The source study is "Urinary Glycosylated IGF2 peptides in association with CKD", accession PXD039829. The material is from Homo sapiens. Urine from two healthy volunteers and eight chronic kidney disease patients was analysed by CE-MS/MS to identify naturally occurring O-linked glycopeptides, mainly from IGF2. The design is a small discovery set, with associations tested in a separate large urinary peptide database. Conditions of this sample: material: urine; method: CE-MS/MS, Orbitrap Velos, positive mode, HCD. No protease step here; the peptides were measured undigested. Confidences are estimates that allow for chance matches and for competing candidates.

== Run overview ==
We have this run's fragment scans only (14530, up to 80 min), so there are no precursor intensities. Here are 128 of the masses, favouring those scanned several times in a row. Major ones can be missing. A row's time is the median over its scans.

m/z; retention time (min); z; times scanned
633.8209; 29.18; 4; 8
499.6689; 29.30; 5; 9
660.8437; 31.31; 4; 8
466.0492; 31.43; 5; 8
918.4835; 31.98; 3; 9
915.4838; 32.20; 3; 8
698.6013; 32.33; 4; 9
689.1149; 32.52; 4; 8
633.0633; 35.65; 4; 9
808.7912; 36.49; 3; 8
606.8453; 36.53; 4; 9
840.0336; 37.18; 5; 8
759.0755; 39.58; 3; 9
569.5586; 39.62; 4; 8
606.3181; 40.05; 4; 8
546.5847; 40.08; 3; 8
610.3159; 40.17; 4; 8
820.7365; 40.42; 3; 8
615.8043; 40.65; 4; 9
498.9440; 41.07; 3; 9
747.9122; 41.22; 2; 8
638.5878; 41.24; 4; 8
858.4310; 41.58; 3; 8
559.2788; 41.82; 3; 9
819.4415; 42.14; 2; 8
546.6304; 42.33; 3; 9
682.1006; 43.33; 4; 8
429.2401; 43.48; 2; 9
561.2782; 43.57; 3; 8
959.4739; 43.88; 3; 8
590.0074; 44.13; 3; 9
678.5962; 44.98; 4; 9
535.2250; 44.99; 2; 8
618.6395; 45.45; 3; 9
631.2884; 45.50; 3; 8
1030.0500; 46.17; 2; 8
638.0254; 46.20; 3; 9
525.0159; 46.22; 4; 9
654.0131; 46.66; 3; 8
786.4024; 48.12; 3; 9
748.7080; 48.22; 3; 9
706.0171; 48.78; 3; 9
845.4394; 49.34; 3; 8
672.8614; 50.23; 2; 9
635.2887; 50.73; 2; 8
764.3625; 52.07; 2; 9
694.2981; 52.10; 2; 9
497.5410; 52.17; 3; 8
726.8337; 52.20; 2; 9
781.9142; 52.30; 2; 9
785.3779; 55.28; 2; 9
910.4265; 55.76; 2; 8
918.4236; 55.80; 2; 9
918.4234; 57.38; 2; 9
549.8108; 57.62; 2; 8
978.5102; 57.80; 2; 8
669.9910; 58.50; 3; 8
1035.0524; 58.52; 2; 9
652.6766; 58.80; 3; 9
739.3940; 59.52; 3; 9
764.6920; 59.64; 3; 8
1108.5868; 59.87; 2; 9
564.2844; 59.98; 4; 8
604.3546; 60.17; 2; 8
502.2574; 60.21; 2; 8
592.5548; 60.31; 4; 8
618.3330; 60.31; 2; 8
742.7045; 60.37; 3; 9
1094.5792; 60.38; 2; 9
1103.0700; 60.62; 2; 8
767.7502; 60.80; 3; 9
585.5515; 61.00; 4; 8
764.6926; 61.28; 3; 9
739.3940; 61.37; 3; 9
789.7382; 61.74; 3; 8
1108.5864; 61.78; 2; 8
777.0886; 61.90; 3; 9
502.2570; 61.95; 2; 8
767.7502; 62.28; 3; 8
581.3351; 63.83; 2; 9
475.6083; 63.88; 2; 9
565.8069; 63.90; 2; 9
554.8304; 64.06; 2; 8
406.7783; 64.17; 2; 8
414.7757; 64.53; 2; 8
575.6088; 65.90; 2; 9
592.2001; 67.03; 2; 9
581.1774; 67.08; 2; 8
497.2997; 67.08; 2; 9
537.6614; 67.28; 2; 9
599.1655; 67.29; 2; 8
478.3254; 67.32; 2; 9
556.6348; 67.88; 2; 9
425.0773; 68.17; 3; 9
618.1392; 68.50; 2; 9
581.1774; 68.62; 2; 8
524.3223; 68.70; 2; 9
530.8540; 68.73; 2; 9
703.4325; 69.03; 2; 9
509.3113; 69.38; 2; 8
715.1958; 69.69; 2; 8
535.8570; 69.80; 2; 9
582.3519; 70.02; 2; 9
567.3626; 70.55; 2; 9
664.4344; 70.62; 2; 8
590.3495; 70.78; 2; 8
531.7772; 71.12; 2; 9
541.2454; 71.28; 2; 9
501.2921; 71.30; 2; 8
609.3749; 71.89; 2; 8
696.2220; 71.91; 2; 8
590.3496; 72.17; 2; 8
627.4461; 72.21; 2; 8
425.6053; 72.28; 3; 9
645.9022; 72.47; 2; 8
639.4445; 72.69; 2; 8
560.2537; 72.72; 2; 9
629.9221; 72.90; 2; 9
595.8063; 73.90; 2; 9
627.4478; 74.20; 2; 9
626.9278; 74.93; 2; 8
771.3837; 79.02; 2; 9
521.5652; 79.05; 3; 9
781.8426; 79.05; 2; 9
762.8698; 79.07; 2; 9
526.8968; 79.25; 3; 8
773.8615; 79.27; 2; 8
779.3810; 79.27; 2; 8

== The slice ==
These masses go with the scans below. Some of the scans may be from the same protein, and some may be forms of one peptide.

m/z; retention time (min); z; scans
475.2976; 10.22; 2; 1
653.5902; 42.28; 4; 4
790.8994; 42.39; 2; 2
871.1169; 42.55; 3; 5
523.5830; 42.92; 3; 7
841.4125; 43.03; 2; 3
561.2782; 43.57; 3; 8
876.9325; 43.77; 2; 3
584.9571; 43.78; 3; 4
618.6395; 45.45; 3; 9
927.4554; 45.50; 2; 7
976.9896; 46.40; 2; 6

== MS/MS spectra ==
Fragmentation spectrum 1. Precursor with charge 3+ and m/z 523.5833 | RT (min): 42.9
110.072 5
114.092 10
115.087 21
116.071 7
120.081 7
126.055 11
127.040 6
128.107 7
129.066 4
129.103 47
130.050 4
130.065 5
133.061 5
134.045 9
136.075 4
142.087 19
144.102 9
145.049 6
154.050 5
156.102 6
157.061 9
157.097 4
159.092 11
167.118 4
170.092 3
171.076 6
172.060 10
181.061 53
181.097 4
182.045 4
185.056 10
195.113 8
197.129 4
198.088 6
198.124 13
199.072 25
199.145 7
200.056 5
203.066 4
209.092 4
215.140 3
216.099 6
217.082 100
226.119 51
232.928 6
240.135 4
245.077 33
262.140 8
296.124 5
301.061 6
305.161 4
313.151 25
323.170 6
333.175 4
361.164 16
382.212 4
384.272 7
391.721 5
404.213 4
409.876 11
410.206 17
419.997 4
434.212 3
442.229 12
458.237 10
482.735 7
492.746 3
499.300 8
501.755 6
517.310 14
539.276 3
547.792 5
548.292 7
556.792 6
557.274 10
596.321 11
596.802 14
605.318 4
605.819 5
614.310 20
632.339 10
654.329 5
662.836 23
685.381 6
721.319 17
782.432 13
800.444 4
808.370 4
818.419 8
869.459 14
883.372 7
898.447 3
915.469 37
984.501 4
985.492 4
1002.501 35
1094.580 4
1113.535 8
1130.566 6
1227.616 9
Matched peaks:
217.082,a2
915.469,y7
1002.501,y8
245.077,b2
313.151,int(PQS)
662.836,y11 2+
614.310,y10 2+
410.206,int(PPQS)
517.310,y4
782.432,int(PWDRVK)
442.229,y11 3+
159.092,imm(W)
409.876,y10 3+
557.274,y9-NH3 2+
632.339,y5
458.237,y7 2+
1227.616,y10
134.045,y1
1113.535,y9-NH3
262.140,y2
818.419,y6
499.300,y4-H2O
384.272,int(RVK)
501.755,y8 2+
323.170,int(PPQ)
1130.566,y9
654.329,y11-NH3 2+
984.501,y8-H2O
898.447,y7-NH3
492.746,y8-H2O 2+
Candidate: DEPPQSPWDRVKD, near certain
Protein: Apolipoprotein A-I (APOA1, P02647)

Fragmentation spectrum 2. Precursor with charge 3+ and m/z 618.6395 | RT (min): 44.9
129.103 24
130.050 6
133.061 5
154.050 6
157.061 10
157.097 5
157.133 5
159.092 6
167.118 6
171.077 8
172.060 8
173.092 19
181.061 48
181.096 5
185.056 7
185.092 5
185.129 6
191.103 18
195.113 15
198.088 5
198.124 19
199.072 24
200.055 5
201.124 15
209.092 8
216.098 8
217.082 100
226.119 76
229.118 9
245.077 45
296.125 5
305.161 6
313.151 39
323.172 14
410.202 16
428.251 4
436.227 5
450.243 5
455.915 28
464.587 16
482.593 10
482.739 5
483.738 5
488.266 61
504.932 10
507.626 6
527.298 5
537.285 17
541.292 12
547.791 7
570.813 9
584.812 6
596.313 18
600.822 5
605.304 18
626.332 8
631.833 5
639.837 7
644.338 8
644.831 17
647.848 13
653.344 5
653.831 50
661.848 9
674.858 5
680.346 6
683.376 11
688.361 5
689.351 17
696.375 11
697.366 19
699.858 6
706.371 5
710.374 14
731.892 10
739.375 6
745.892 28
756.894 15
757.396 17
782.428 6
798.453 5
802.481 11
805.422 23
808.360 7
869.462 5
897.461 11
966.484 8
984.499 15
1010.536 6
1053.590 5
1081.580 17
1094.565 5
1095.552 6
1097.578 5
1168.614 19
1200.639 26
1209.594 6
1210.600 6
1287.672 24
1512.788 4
Relative to scan 1, the neutral mass is about 285.17 Da heavier. The peaks in common include scan 1's b2. Moved by the same mass, divided by the ion's charge: scan 1's y4 to 802.481 (y7 here), y7 to 1200.639 (y10 here), y7 2+ to 600.822 (y10 2+ here), y8 to 1287.672 (y11 here), y8 2+ to 644.338 (y11 2+ here).
Matched peaks:
217.082,a2
245.077,b2
313.151,int(PQS)
1200.639,y10
1287.672,y11
805.422,y14 2+
173.092,y2-H2O
191.103,y2
757.396,y13 2+ 13C
537.285,y14 3+
410.202,int(PPQS)
756.894,y13 2+
323.172,int(PPQ)
802.481,y7
504.932,y13 3+
644.338,y11 2+
782.428,int(PWDRVK)
159.092,imm(W)
699.858,y12-NH3 2+
600.822,y10 2+
428.251,int(KDLA)
1512.788,y13
Candidate: DEPPQSPWDRVKDLAT, very likely
Protein: Apolipoprotein A-I (APOA1, P02647)

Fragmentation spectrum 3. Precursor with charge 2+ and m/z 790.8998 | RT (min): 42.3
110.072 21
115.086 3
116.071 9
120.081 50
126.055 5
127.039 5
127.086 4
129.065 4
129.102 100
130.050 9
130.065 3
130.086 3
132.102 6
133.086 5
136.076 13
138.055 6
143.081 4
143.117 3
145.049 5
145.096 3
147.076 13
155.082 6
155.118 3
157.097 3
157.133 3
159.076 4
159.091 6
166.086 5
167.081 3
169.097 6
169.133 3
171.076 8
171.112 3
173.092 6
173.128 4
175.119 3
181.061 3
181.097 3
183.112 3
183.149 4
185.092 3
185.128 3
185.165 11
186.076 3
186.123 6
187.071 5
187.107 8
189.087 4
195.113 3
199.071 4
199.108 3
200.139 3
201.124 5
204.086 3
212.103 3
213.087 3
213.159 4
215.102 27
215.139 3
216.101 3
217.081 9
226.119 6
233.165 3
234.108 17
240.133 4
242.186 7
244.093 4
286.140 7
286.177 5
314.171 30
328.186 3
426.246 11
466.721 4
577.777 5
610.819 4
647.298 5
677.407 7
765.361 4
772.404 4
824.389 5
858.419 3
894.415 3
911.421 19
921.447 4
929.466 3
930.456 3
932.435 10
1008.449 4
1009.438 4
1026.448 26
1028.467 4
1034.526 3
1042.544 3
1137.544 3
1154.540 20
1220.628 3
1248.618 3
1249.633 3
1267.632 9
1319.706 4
Matched peaks:
314.171,b3
215.102,b2
1026.448,y9
1154.540,y10
911.421,y8
234.108,y2
136.076,imm(Y)
147.076,y1
1267.632,y11
130.050,y1-NH3
217.081,y2-NH3
187.107,a2
824.389,y7
577.777,y10 2+
286.177,a3
129.065,y1-H2O
216.101,y2-H2O
328.186,int(DVL)
1248.618,b11
1220.628,a11
Candidate: VDVLKDSGRDYVSQ, near certain
Protein: Apolipoprotein A-I (APOA1, P02647)

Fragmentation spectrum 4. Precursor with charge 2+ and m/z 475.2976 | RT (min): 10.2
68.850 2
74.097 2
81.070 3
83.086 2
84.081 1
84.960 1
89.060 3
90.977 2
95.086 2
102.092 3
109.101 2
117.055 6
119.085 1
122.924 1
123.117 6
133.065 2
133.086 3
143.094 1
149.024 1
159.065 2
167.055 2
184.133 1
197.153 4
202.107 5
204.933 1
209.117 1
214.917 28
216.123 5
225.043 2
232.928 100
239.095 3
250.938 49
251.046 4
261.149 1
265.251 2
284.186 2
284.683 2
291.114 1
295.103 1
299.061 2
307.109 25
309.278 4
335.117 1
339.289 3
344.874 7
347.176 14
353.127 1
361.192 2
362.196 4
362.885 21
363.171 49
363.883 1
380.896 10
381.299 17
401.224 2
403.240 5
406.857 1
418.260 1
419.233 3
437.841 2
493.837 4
Matched peaks: no assignments
Candidate: unassigned

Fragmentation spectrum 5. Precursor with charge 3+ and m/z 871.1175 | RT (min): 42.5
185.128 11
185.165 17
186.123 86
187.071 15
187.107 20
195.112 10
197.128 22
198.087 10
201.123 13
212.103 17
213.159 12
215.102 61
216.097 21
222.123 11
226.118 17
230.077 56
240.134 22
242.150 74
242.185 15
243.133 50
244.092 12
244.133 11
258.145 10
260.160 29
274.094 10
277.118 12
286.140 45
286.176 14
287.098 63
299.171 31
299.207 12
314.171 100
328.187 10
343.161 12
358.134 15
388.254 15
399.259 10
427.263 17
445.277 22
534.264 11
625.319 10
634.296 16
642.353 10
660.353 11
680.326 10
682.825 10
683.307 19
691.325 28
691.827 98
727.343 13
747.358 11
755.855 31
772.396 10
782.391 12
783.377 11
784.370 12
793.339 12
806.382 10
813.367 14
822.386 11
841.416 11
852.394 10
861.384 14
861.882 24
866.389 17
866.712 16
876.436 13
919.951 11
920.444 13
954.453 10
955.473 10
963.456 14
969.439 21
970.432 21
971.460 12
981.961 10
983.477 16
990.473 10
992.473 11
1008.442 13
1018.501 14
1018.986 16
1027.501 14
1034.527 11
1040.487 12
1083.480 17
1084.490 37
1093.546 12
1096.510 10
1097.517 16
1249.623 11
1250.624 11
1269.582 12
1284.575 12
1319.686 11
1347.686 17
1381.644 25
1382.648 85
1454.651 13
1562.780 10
Matched peaks:
314.171,b3
242.150,y2-H2O
215.102,b2
243.133,y2-NH3
260.160,y2
445.277,y4
216.097,int(GSA)
187.107,a2
1347.686,b12
427.263,y4-H2O
1018.986,b19-NH3 2+
388.254,y3
1027.501,b19 2+
286.176,a3
299.207,int(LGK)
1319.686,a12
534.264,int(RDYV)
919.951,b16 2+
328.187,int(DVL)
1562.780,b14
198.087,int(GSA-H2O)
Candidate: VDVLKDSGRDYVSQFEGSALGKQL, very likely
Protein: Apolipoprotein A-I (APOA1, P02647)

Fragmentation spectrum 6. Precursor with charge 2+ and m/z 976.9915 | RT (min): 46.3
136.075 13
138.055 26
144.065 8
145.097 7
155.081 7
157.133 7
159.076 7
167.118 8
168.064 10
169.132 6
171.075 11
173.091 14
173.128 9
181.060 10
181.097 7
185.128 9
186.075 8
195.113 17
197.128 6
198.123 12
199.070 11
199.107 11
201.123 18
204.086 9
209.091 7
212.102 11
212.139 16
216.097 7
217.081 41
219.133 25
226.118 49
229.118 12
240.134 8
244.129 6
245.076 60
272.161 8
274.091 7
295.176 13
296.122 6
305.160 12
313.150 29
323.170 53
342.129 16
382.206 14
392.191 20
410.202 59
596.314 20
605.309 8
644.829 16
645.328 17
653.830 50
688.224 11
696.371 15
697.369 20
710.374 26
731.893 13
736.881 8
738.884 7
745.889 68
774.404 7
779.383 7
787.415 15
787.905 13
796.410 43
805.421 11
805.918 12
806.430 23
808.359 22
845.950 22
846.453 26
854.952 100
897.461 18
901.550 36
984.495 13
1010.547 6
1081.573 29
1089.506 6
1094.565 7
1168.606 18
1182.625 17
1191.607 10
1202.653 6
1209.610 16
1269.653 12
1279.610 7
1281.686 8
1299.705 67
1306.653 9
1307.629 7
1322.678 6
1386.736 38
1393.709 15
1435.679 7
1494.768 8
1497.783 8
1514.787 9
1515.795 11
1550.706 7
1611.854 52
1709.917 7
Compared with scan 2, this peptide measures about 99.07 Da heavier. Shared peaks include that scan's b2. Moved by the same mass, divided by the ion's charge: scan 2's y7 to 901.550 (y8 here), y10 to 1299.705 (y11 here), y11 to 1386.736 (y12 here), y13 to 1611.854 (y14 here), y13 2+ to 806.430 (y14 2+ here).
Matched peaks:
854.952,y15 2+
1299.705,y11
245.076,b2
410.202,int(PPQS)
323.170,int(PPQ)
1611.854,y14
217.081,a2
1386.736,y12
901.550,y8
313.150,int(PQS)
846.453,y15-NH3 2+
219.133,y2
806.430,y14 2+
845.950,y15-H2O 2+
201.123,y2-H2O
342.129,b3
1515.795,y13 13C
1514.787,y13
1281.686,y11-H2O
1497.783,y13-NH3
272.161,y3-H2O
1435.679,b12
1550.706,b13
1202.653,y10
Candidate: DEPPQSPWDRVKDLATV, near certain
Protein: Apolipoprotein A-I (APOA1, P02647)

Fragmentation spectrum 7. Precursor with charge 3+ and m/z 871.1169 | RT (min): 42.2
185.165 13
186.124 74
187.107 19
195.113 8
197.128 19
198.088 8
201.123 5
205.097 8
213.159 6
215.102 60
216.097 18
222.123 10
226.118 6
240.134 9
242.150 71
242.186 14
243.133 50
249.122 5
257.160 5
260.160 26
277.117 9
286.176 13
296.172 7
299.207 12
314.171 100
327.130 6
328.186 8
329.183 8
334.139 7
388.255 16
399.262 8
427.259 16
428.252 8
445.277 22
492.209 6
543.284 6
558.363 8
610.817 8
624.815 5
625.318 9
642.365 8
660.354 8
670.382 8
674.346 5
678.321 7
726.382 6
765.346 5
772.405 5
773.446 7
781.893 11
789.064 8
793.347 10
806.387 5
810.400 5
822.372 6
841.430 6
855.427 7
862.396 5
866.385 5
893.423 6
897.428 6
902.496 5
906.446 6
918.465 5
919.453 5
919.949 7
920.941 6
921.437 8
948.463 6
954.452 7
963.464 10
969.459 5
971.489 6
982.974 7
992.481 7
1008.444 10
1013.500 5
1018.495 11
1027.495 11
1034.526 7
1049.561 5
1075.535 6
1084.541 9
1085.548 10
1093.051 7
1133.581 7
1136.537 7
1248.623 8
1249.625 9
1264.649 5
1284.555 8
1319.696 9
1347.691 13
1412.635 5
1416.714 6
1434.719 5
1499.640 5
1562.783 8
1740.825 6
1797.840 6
Same precursor as scan 5 and at about the same time. Shared peaks include scan 5's b3, b12, b14, b16 2+, b19 2+, y2, y3 and y4.
Matched peaks:
314.171,b3
186.124,int(GK)
242.150,y2-H2O
215.102,b2
243.133,y2-NH3
260.160,y2
445.277,y4
187.107,a2
216.097,int(SQ)
388.255,y3
427.259,b4
242.186,int(LK)
1347.691,b12
185.165,int(VL-CO)
286.176,a3
299.207,int(LGK)
1018.495,b19-H2O 2+
781.893,b14 2+
1027.495,b19 2+
1085.548,b10
277.117,int(FE)
1319.696,a12
1084.541,y20-NH3 2+
1249.625,b11 13C
558.363,y5
1248.623,b11
328.186,int(DVL)
399.262,a4
670.382,b6
428.252,y4-NH3
1562.783,b14
329.183,int(GSAL)
198.088,int(SQ-H2O)
773.446,y8
982.974,b18-H2O 2+
919.949,b16 2+
855.427,b15 2+
334.139,int(FEG)
1093.051,y20 2+
492.209,int(SQFE)
213.159,int(VL)
948.463,b17 2+
543.284,b10 2+
1075.535,b20-NH3 2+
1416.714,b13-H2O
971.489,y18 2+
624.815,b11 2+
902.496,y9
1434.719,b13
674.346,b12 2+
1049.561,y10
257.160,int(KQ)
919.453,y17-NH3 2+
1264.649,y12
249.122,int(FE-CO)
Candidate: VDVLKDSGRDYVSQFEGSALGKQL, near certain
Protein: Apolipoprotein A-I (APOA1, P02647)

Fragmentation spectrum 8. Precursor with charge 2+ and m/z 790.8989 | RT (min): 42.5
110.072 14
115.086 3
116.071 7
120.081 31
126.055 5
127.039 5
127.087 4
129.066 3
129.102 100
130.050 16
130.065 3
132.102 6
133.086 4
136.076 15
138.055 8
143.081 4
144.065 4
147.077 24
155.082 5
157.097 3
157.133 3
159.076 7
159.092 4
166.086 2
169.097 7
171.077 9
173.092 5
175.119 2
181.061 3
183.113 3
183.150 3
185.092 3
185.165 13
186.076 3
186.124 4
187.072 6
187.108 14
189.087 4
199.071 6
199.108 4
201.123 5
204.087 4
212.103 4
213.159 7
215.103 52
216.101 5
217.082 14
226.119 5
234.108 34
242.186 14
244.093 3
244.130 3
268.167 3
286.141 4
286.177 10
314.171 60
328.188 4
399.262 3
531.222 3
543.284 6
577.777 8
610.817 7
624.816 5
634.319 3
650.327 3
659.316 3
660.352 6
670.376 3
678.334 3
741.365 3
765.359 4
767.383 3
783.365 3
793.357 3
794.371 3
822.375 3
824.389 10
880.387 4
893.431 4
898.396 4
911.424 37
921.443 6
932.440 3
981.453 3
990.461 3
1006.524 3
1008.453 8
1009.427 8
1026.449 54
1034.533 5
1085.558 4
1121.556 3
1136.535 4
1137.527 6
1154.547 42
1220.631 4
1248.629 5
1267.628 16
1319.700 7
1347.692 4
Same precursor as scan 3 and at about the same time. Shared peaks include scan 3's y1, y2, y7, y8, y9, y10, y10 2+ and y11.
Matched peaks:
314.171,b3
1026.449,y9
215.103,b2
1154.547,y10
911.424,y8
234.108,y2
147.077,y1
1267.628,y11
130.050,y1-NH3
136.076,imm(Y)
217.082,y2-NH3
242.186,int(LK)
187.108,a2
185.165,int(VL-CO)
824.389,y7
286.177,a3
1009.427,y9-NH3
577.777,y10 2+
1319.700,a12
213.159,int(VL)
543.284,b10 2+
1137.527,y10-NH3
624.816,b11 2+
216.101,y2-H2O
1248.629,b11
1220.631,a11
328.188,int(DVL)
1085.558,b10
1136.535,y10-H2O
1347.692,b12
670.376,b6
129.066,y1-H2O
634.319,y11 2+
244.130,int(KD)
741.365,y13 2+
Candidate: VDVLKDSGRDYVSQ, near certain
Protein: Apolipoprotein A-I (APOA1, P02647)

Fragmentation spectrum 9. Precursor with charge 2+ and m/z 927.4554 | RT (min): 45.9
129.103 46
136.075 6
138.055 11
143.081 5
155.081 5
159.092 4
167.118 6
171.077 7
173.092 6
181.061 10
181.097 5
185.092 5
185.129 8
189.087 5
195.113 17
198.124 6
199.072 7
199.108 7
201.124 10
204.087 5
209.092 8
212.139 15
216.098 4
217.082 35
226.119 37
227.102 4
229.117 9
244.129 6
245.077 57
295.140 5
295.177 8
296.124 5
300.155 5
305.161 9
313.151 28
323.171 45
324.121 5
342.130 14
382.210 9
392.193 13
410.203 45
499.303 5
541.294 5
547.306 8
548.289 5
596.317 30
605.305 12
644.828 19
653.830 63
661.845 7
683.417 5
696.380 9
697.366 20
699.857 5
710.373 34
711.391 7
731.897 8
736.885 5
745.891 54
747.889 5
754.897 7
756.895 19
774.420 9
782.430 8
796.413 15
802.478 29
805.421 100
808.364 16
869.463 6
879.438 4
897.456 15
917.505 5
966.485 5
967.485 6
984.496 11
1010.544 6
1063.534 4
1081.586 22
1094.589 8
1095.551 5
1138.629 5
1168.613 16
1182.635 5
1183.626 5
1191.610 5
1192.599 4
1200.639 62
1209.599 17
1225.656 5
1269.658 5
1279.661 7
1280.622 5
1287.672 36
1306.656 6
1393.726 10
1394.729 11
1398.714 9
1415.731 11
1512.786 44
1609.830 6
The same neutral mass as scan 2, at another charge. The peaks in common include scan 2's b2, y7, y10, y11, y13, y13 2+ and y14 2+.
Matched peaks:
805.421,y14 2+
1200.639,y10
245.077,b2
410.203,int(PPQS)
323.171,int(PPQ)
1512.786,y13
1287.672,y11
217.082,a2
802.478,y7
313.151,int(PQS)
756.895,y13 2+
796.413,y14-H2O 2+
342.130,b3
1415.731,y12
1398.714,y12-NH3
547.306,y5
782.430,int(PWDRVK)
1609.830,y14
173.092,y2-H2O
1269.658,y11-H2O
300.155,int(DLA)
747.889,y13-H2O 2+
917.505,y8
1182.635,y10-H2O
499.303,int(DRVK)
324.121,b3-H2O
295.140,int(PQS-H2O)
699.857,y12-NH3 2+
159.092,imm(W)
Candidate: DEPPQSPWDRVKDLAT, near certain
Protein: Apolipoprotein A-I (APOA1, P02647)

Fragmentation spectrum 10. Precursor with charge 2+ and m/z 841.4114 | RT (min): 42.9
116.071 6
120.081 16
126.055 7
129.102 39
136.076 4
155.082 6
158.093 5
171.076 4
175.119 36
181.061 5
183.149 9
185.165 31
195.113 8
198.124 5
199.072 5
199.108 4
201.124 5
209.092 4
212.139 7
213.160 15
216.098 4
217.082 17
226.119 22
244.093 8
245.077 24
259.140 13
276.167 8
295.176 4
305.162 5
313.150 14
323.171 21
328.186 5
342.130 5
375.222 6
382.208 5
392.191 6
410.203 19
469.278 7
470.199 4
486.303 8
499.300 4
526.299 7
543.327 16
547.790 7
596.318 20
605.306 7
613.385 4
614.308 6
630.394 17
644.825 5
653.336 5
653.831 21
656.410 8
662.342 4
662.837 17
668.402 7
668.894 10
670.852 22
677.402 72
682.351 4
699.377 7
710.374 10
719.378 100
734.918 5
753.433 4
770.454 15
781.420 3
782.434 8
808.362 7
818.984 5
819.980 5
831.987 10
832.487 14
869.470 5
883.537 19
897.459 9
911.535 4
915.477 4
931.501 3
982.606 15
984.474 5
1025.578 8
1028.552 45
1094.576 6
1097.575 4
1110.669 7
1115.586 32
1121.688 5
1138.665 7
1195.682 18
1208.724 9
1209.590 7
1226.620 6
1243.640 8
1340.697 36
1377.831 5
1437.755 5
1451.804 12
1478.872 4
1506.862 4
Relative to scan 1, the neutral mass is about 113.08 Da heavier. Shared peaks include scan 1's b2. Moved by the same mass: that scan's y2 to 375.222 (y3 here), y4 to 630.394 (y5 here), y6 to 931.501 (y7 here), y7 to 1028.552 (y8 here), y8 to 1115.586 (y9 here).
Matched peaks:
719.378,y12 2+
1028.552,y8
1340.697,y11
1115.586,y9
245.077,b2
670.852,y11 2+
323.171,int(PPQ)
410.203,int(PPQS)
630.394,y5
217.082,a2
313.150,int(PQS)
710.374,y12-H2O 2+
1243.640,y10
782.434,int(PWDRVK)
375.222,y3
1226.620,y10-NH3
1437.755,y12
342.130,b3
499.300,int(DRVK)
1097.575,y9-H2O
662.342,y11-NH3 2+
931.501,y7
Candidate: DEPPQSPWDRVKDL, near certain
Protein: Apolipoprotein A-I (APOA1, P02647)
Further peaks fit a co-eluting peptide: VIDQSRVLNLGPITR (2+, m/z 840.99): y1 175.119, b2 213.160, y2 276.167, b3 328.186, y4 486.303, y5 543.327, y6 656.410, b6 699.377, y7 770.454, y8 883.537, b8 911.535, y9 982.606, b9 1025.578, b10 1138.665, b11 1195.682, b14 1506.862

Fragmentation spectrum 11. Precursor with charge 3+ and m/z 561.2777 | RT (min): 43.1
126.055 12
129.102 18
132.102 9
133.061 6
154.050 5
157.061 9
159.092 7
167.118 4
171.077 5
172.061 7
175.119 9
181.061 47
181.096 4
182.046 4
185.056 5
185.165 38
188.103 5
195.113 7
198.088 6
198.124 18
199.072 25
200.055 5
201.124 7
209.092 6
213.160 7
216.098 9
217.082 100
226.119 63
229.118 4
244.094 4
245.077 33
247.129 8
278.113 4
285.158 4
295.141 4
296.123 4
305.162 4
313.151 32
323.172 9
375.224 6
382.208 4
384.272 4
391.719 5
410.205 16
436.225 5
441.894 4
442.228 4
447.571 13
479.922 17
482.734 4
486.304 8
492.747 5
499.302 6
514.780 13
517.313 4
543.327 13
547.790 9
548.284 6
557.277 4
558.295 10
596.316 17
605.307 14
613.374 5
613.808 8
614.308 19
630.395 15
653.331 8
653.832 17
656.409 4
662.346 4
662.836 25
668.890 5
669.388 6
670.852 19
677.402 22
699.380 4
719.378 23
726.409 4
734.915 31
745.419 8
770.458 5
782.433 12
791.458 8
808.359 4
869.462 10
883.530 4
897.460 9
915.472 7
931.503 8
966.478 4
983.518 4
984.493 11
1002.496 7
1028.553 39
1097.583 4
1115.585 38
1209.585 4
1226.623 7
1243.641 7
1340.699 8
Same neutral mass as scan 10, in a different charge state and at about the same time. Recurring here: scan 10's y5, y7, y8, y9, y10, y11, y11 2+ and y12 2+.
Matched peaks:
217.082,a2
1028.553,y8
1115.585,y9
245.077,b2
313.151,int(PQS)
719.378,y12 2+
670.852,y11 2+
479.922,y12 3+
410.205,int(PPQS)
630.395,y5
447.571,y11 3+
514.780,y8 2+
782.433,int(PWDRVK)
558.295,y9 2+
323.172,int(PPQ)
132.102,y1
247.129,y2
745.419,y6
931.503,y7
1340.699,y11
613.808,y10-NH3 2+
1243.641,y10
159.092,imm(W)
1226.623,y10-NH3
375.224,y3
499.302,int(DRVK)
295.141,int(PQS-H2O)
384.272,int(RVK)
1097.583,y9-H2O
229.118,y2-H2O
Candidate: DEPPQSPWDRVKDL, near certain
Protein: Apolipoprotein A-I (APOA1, P02647)
Further peaks fit a co-eluting peptide: VIDQSRVLNLGPITR (3+, m/z 561.00): y1 175.119, b2 213.160, y4 486.304, y5 543.327, y6 656.409, b6 699.380

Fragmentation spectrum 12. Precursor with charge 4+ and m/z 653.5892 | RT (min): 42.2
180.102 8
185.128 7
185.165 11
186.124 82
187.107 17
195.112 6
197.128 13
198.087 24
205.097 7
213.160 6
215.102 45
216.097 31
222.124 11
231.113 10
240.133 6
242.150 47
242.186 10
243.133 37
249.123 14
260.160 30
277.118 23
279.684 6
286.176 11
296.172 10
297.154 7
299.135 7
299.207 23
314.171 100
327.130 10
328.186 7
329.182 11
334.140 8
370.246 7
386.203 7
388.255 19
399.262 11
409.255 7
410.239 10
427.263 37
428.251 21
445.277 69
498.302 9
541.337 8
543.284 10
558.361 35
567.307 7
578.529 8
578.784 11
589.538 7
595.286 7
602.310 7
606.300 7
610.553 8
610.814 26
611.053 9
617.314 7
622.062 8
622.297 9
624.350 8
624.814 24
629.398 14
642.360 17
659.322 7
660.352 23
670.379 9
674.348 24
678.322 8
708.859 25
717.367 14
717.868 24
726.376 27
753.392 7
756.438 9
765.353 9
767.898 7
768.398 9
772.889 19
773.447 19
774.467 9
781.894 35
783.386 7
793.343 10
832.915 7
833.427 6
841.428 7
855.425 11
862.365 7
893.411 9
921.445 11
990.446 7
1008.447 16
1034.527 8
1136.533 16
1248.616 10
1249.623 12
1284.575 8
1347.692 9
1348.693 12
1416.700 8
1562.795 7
The same neutral mass as scan 7, in a different charge state and at about the same time. The peaks in common include that scan's b12 2+, b14 2+, b15 2+, y2, y3, y4, y5 and y8.
Matched peaks:
314.171,b3
186.124,int(GK)
445.277,y4
242.150,y2-H2O
215.102,b2
427.263,y4-H2O
243.133,y2-NH3
781.894,b14 2+
558.361,y5
216.097,int(SQ)
260.160,y2
708.859,b13-H2O 2+
717.868,b13 2+
198.087,int(SQ-H2O)
624.814,b11 2+
674.348,b12 2+
299.207,int(LGK)
277.118,int(FE)
428.251,y4-NH3
773.447,y8
772.889,b14-H2O 2+
388.255,y3
187.107,a2
629.398,y6
249.123,int(FE-CO)
1249.623,b11 13C
1348.693,b12 13C
185.165,int(VL-CO)
286.176,a3
329.182,int(GSAL)
855.425,b15 2+
1248.616,b11
242.186,int(LK)
543.284,b10 2+
1347.692,b12
670.379,b6
1416.700,b13-H2O
541.337,y5-NH3
334.140,int(FEG)
328.186,int(DVL)
370.246,y3-H2O
185.128,int(AL)
279.684,y5 2+
213.160,int(VL)
Candidate: VDVLKDSGRDYVSQFEGSALGKQL, near certain
Protein: Apolipoprotein A-I (APOA1, P02647)

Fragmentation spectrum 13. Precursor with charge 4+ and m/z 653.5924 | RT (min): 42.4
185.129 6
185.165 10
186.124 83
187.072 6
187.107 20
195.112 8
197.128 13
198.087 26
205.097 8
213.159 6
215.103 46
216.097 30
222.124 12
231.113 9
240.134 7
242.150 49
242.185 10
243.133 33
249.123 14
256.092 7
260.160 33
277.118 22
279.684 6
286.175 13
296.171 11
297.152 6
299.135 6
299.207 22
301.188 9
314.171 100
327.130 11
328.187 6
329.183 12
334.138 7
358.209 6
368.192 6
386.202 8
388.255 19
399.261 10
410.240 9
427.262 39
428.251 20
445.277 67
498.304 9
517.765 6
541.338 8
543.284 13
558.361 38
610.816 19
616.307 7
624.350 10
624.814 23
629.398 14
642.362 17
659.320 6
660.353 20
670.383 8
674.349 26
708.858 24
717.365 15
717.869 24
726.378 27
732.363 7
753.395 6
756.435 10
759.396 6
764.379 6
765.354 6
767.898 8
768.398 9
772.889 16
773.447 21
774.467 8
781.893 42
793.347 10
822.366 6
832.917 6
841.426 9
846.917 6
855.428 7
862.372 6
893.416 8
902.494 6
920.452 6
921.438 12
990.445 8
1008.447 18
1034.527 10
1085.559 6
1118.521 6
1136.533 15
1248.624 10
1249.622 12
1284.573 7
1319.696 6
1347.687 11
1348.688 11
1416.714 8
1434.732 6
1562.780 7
Same neutral mass as scan 5, in a different charge state and at about the same time. Recurring here: that scan's b2, b3, b12, b14, y2, y3 and y4.
Matched peaks:
314.171,b3
186.124,int(GK)
445.277,y4
242.150,y2-H2O
215.103,b2
781.893,b14 2+
558.361,y5
243.133,y2-NH3
260.160,y2
216.097,int(SQ)
198.087,int(SQ-H2O)
674.349,b12 2+
717.869,b13 2+
708.858,b13-H2O 2+
624.814,b11 2+
277.118,int(FE)
299.207,int(LGK)
773.447,y8
187.107,a2
428.251,y4-NH3
388.255,y3
772.889,b14-H2O 2+
629.398,y6
249.123,int(FE-CO)
543.284,b10 2+
286.175,a3
1249.622,b11 13C
329.183,int(GSAL)
1348.688,b12 13C
1347.687,b12
242.185,int(LK)
1248.624,b11
185.165,int(VL-CO)
541.338,y5-NH3
670.383,b6
1416.714,b13-H2O
334.138,int(FEG)
855.428,b15 2+
1562.780,b14
616.307,b11-NH3 2+
328.187,int(DVL)
279.684,y5 2+
213.159,int(VL)
846.917,b15-NH3 2+
1434.732,b13
1319.696,a12
187.072,int(EG)
902.494,y9
185.129,int(AL)
1085.559,b10
Candidate: VDVLKDSGRDYVSQFEGSALGKQL, near certain
Protein: Apolipoprotein A-I (APOA1, P02647)

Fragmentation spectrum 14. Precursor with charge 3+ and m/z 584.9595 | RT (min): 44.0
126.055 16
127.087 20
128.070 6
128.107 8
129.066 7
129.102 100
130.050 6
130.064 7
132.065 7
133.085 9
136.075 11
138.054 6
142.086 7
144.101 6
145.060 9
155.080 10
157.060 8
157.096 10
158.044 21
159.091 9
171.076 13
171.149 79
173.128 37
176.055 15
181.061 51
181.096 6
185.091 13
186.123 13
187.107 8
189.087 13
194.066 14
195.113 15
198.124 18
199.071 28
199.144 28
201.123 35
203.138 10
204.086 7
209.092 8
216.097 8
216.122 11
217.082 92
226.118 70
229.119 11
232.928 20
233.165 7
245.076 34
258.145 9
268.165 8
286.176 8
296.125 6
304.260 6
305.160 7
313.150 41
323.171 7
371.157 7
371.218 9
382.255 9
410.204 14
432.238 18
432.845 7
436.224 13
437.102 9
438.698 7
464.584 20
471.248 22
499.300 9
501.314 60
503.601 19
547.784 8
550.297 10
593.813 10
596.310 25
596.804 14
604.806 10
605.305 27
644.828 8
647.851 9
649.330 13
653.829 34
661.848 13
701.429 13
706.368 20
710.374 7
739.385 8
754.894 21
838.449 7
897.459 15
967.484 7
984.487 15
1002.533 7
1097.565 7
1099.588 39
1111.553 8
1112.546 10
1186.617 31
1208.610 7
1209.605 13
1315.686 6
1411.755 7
Compared with scan 11, the neutral mass is about 71.05 Da heavier. The peaks in common include scan 11's b2. Shifted by that mass, divided by the ion's charge: that scan's y5 to 701.429 (y6 here), y7 to 1002.533 (y8 here), y8 to 1099.588 (y9 here), y8 2+ to 550.297 (y9 2+ here), y9 to 1186.617 (y10 here).
Matched peaks:
217.082,a2
1099.588,y9
245.076,b2
1186.617,y10
471.248,y12 3+
754.894,y13 2+
706.368,y12 2+
503.601,y13 3+
649.330,y11-NH3 2+
701.429,y6
550.297,y9 2+
203.138,y2
593.813,y10 2+
159.091,imm(W)
1002.533,y8
Candidate: DEPPQSPWDRVKDLA, near certain
Protein: Apolipoprotein A-I (APOA1, P02647)

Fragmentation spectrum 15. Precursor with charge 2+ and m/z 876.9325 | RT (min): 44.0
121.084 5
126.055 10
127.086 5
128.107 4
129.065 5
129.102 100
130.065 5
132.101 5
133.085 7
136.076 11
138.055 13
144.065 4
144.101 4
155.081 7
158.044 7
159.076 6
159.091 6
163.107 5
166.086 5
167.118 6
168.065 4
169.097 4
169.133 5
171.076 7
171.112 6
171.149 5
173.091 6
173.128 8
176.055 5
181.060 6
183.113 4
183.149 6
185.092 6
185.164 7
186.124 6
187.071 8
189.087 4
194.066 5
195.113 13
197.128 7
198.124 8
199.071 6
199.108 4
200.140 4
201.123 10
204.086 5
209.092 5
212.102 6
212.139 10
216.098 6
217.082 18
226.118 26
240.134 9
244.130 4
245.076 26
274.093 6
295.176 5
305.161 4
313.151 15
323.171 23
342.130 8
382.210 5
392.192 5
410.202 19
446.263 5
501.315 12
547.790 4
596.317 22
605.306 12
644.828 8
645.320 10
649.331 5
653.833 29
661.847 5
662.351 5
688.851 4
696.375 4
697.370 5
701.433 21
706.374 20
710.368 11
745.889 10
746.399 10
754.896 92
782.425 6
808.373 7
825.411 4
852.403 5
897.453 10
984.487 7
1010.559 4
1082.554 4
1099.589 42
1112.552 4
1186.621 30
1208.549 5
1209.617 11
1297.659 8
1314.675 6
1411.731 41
Same neutral mass as scan 14, at another charge and at about the same time. Recurring here: scan 14's b2, y6, y9, y10, y12 2+ and y13 2+.
Matched peaks:
754.896,y13 2+
1099.589,y9
1411.731,y12
1186.621,y10
245.076,b2
323.171,int(PPQ)
701.433,y6
706.374,y12 2+
410.202,int(PPQS)
217.082,a2
313.151,int(PQS)
745.889,y13-H2O 2+
342.130,b3
1297.659,y11-NH3
1314.675,y11
782.425,int(PWDRVK)
159.091,imm(W)
1208.549,b10
697.370,y12-H2O 2+
446.263,y4
649.331,y11-NH3 2+
1082.554,y9-NH3
Candidate: DEPPQSPWDRVKDLA, near certain
Protein: Apolipoprotein A-I (APOA1, P02647)

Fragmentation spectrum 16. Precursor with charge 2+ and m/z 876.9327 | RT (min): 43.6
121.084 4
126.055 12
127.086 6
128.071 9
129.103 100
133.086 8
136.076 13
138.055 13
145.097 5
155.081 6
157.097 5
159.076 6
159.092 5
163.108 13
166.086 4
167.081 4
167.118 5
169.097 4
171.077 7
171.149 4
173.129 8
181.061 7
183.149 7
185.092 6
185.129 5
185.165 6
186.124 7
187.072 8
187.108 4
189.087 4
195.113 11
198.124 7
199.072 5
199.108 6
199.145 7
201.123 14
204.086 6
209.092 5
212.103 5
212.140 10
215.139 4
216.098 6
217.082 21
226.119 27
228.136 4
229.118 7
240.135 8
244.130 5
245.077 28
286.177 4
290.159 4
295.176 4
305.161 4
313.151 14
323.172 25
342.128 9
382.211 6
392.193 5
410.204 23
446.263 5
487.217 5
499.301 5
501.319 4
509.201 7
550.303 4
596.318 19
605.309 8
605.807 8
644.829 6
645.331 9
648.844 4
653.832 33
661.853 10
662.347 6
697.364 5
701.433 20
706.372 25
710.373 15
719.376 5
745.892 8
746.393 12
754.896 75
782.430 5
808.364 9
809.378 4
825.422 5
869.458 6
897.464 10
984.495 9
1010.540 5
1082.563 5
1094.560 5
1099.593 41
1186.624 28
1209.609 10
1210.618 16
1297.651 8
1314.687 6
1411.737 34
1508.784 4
The same precursor as scan 15 and at about the same time. The peaks in common include that scan's y4, y6, y9, y10, y11, y12, y12 2+ and y13 2+.
Matched peaks:
754.896,y13 2+
1099.593,y9
1411.737,y12
245.077,b2
1186.624,y10
706.372,y12 2+
323.172,int(PPQ)
410.204,int(PPQS)
217.082,a2
701.433,y6
313.151,int(PQS)
746.393,y13-NH3 2+
342.128,b3
745.892,y13-H2O 2+
1297.651,y11-NH3
1314.687,y11
159.092,imm(W)
782.430,int(PWDRVK)
1082.563,y9-NH3
185.129,y2-H2O
697.364,y12-H2O 2+
499.301,int(DRVK)
446.263,y4
648.844,y11-H2O 2+
550.303,y9 2+
1508.784,y13
Candidate: DEPPQSPWDRVKDLA, near certain
Protein: Apolipoprotein A-I (APOA1, P02647)

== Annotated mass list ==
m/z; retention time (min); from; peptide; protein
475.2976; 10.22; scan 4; unknown; -
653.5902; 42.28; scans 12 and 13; VDVLKDSGRDYVSQFEGSALGKQL; APOA1
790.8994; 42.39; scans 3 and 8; VDVLKDSGRDYVSQ; APOA1
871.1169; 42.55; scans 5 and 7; VDVLKDSGRDYVSQFEGSALGKQL; APOA1
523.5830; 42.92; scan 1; DEPPQSPWDRVKD; APOA1
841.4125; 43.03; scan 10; DEPPQSPWDRVKDL; APOA1
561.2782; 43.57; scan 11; DEPPQSPWDRVKDL; APOA1
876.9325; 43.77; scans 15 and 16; DEPPQSPWDRVKDLA; APOA1
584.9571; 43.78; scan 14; DEPPQSPWDRVKDLA; APOA1
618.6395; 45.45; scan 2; DEPPQSPWDRVKDLAT; APOA1
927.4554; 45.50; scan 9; DEPPQSPWDRVKDLAT; APOA1
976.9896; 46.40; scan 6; DEPPQSPWDRVKDLATV; APOA1

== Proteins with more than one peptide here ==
- Scans 1, 2, 3, 5, 6, 7, 8, 9, 10, 11, 12, 13, 14, 15 and 16: 7 peptides of Apolipoprotein A-I (APOA1, P02647). These scans cover residues 25-41 and 43-66 of its 267 residues.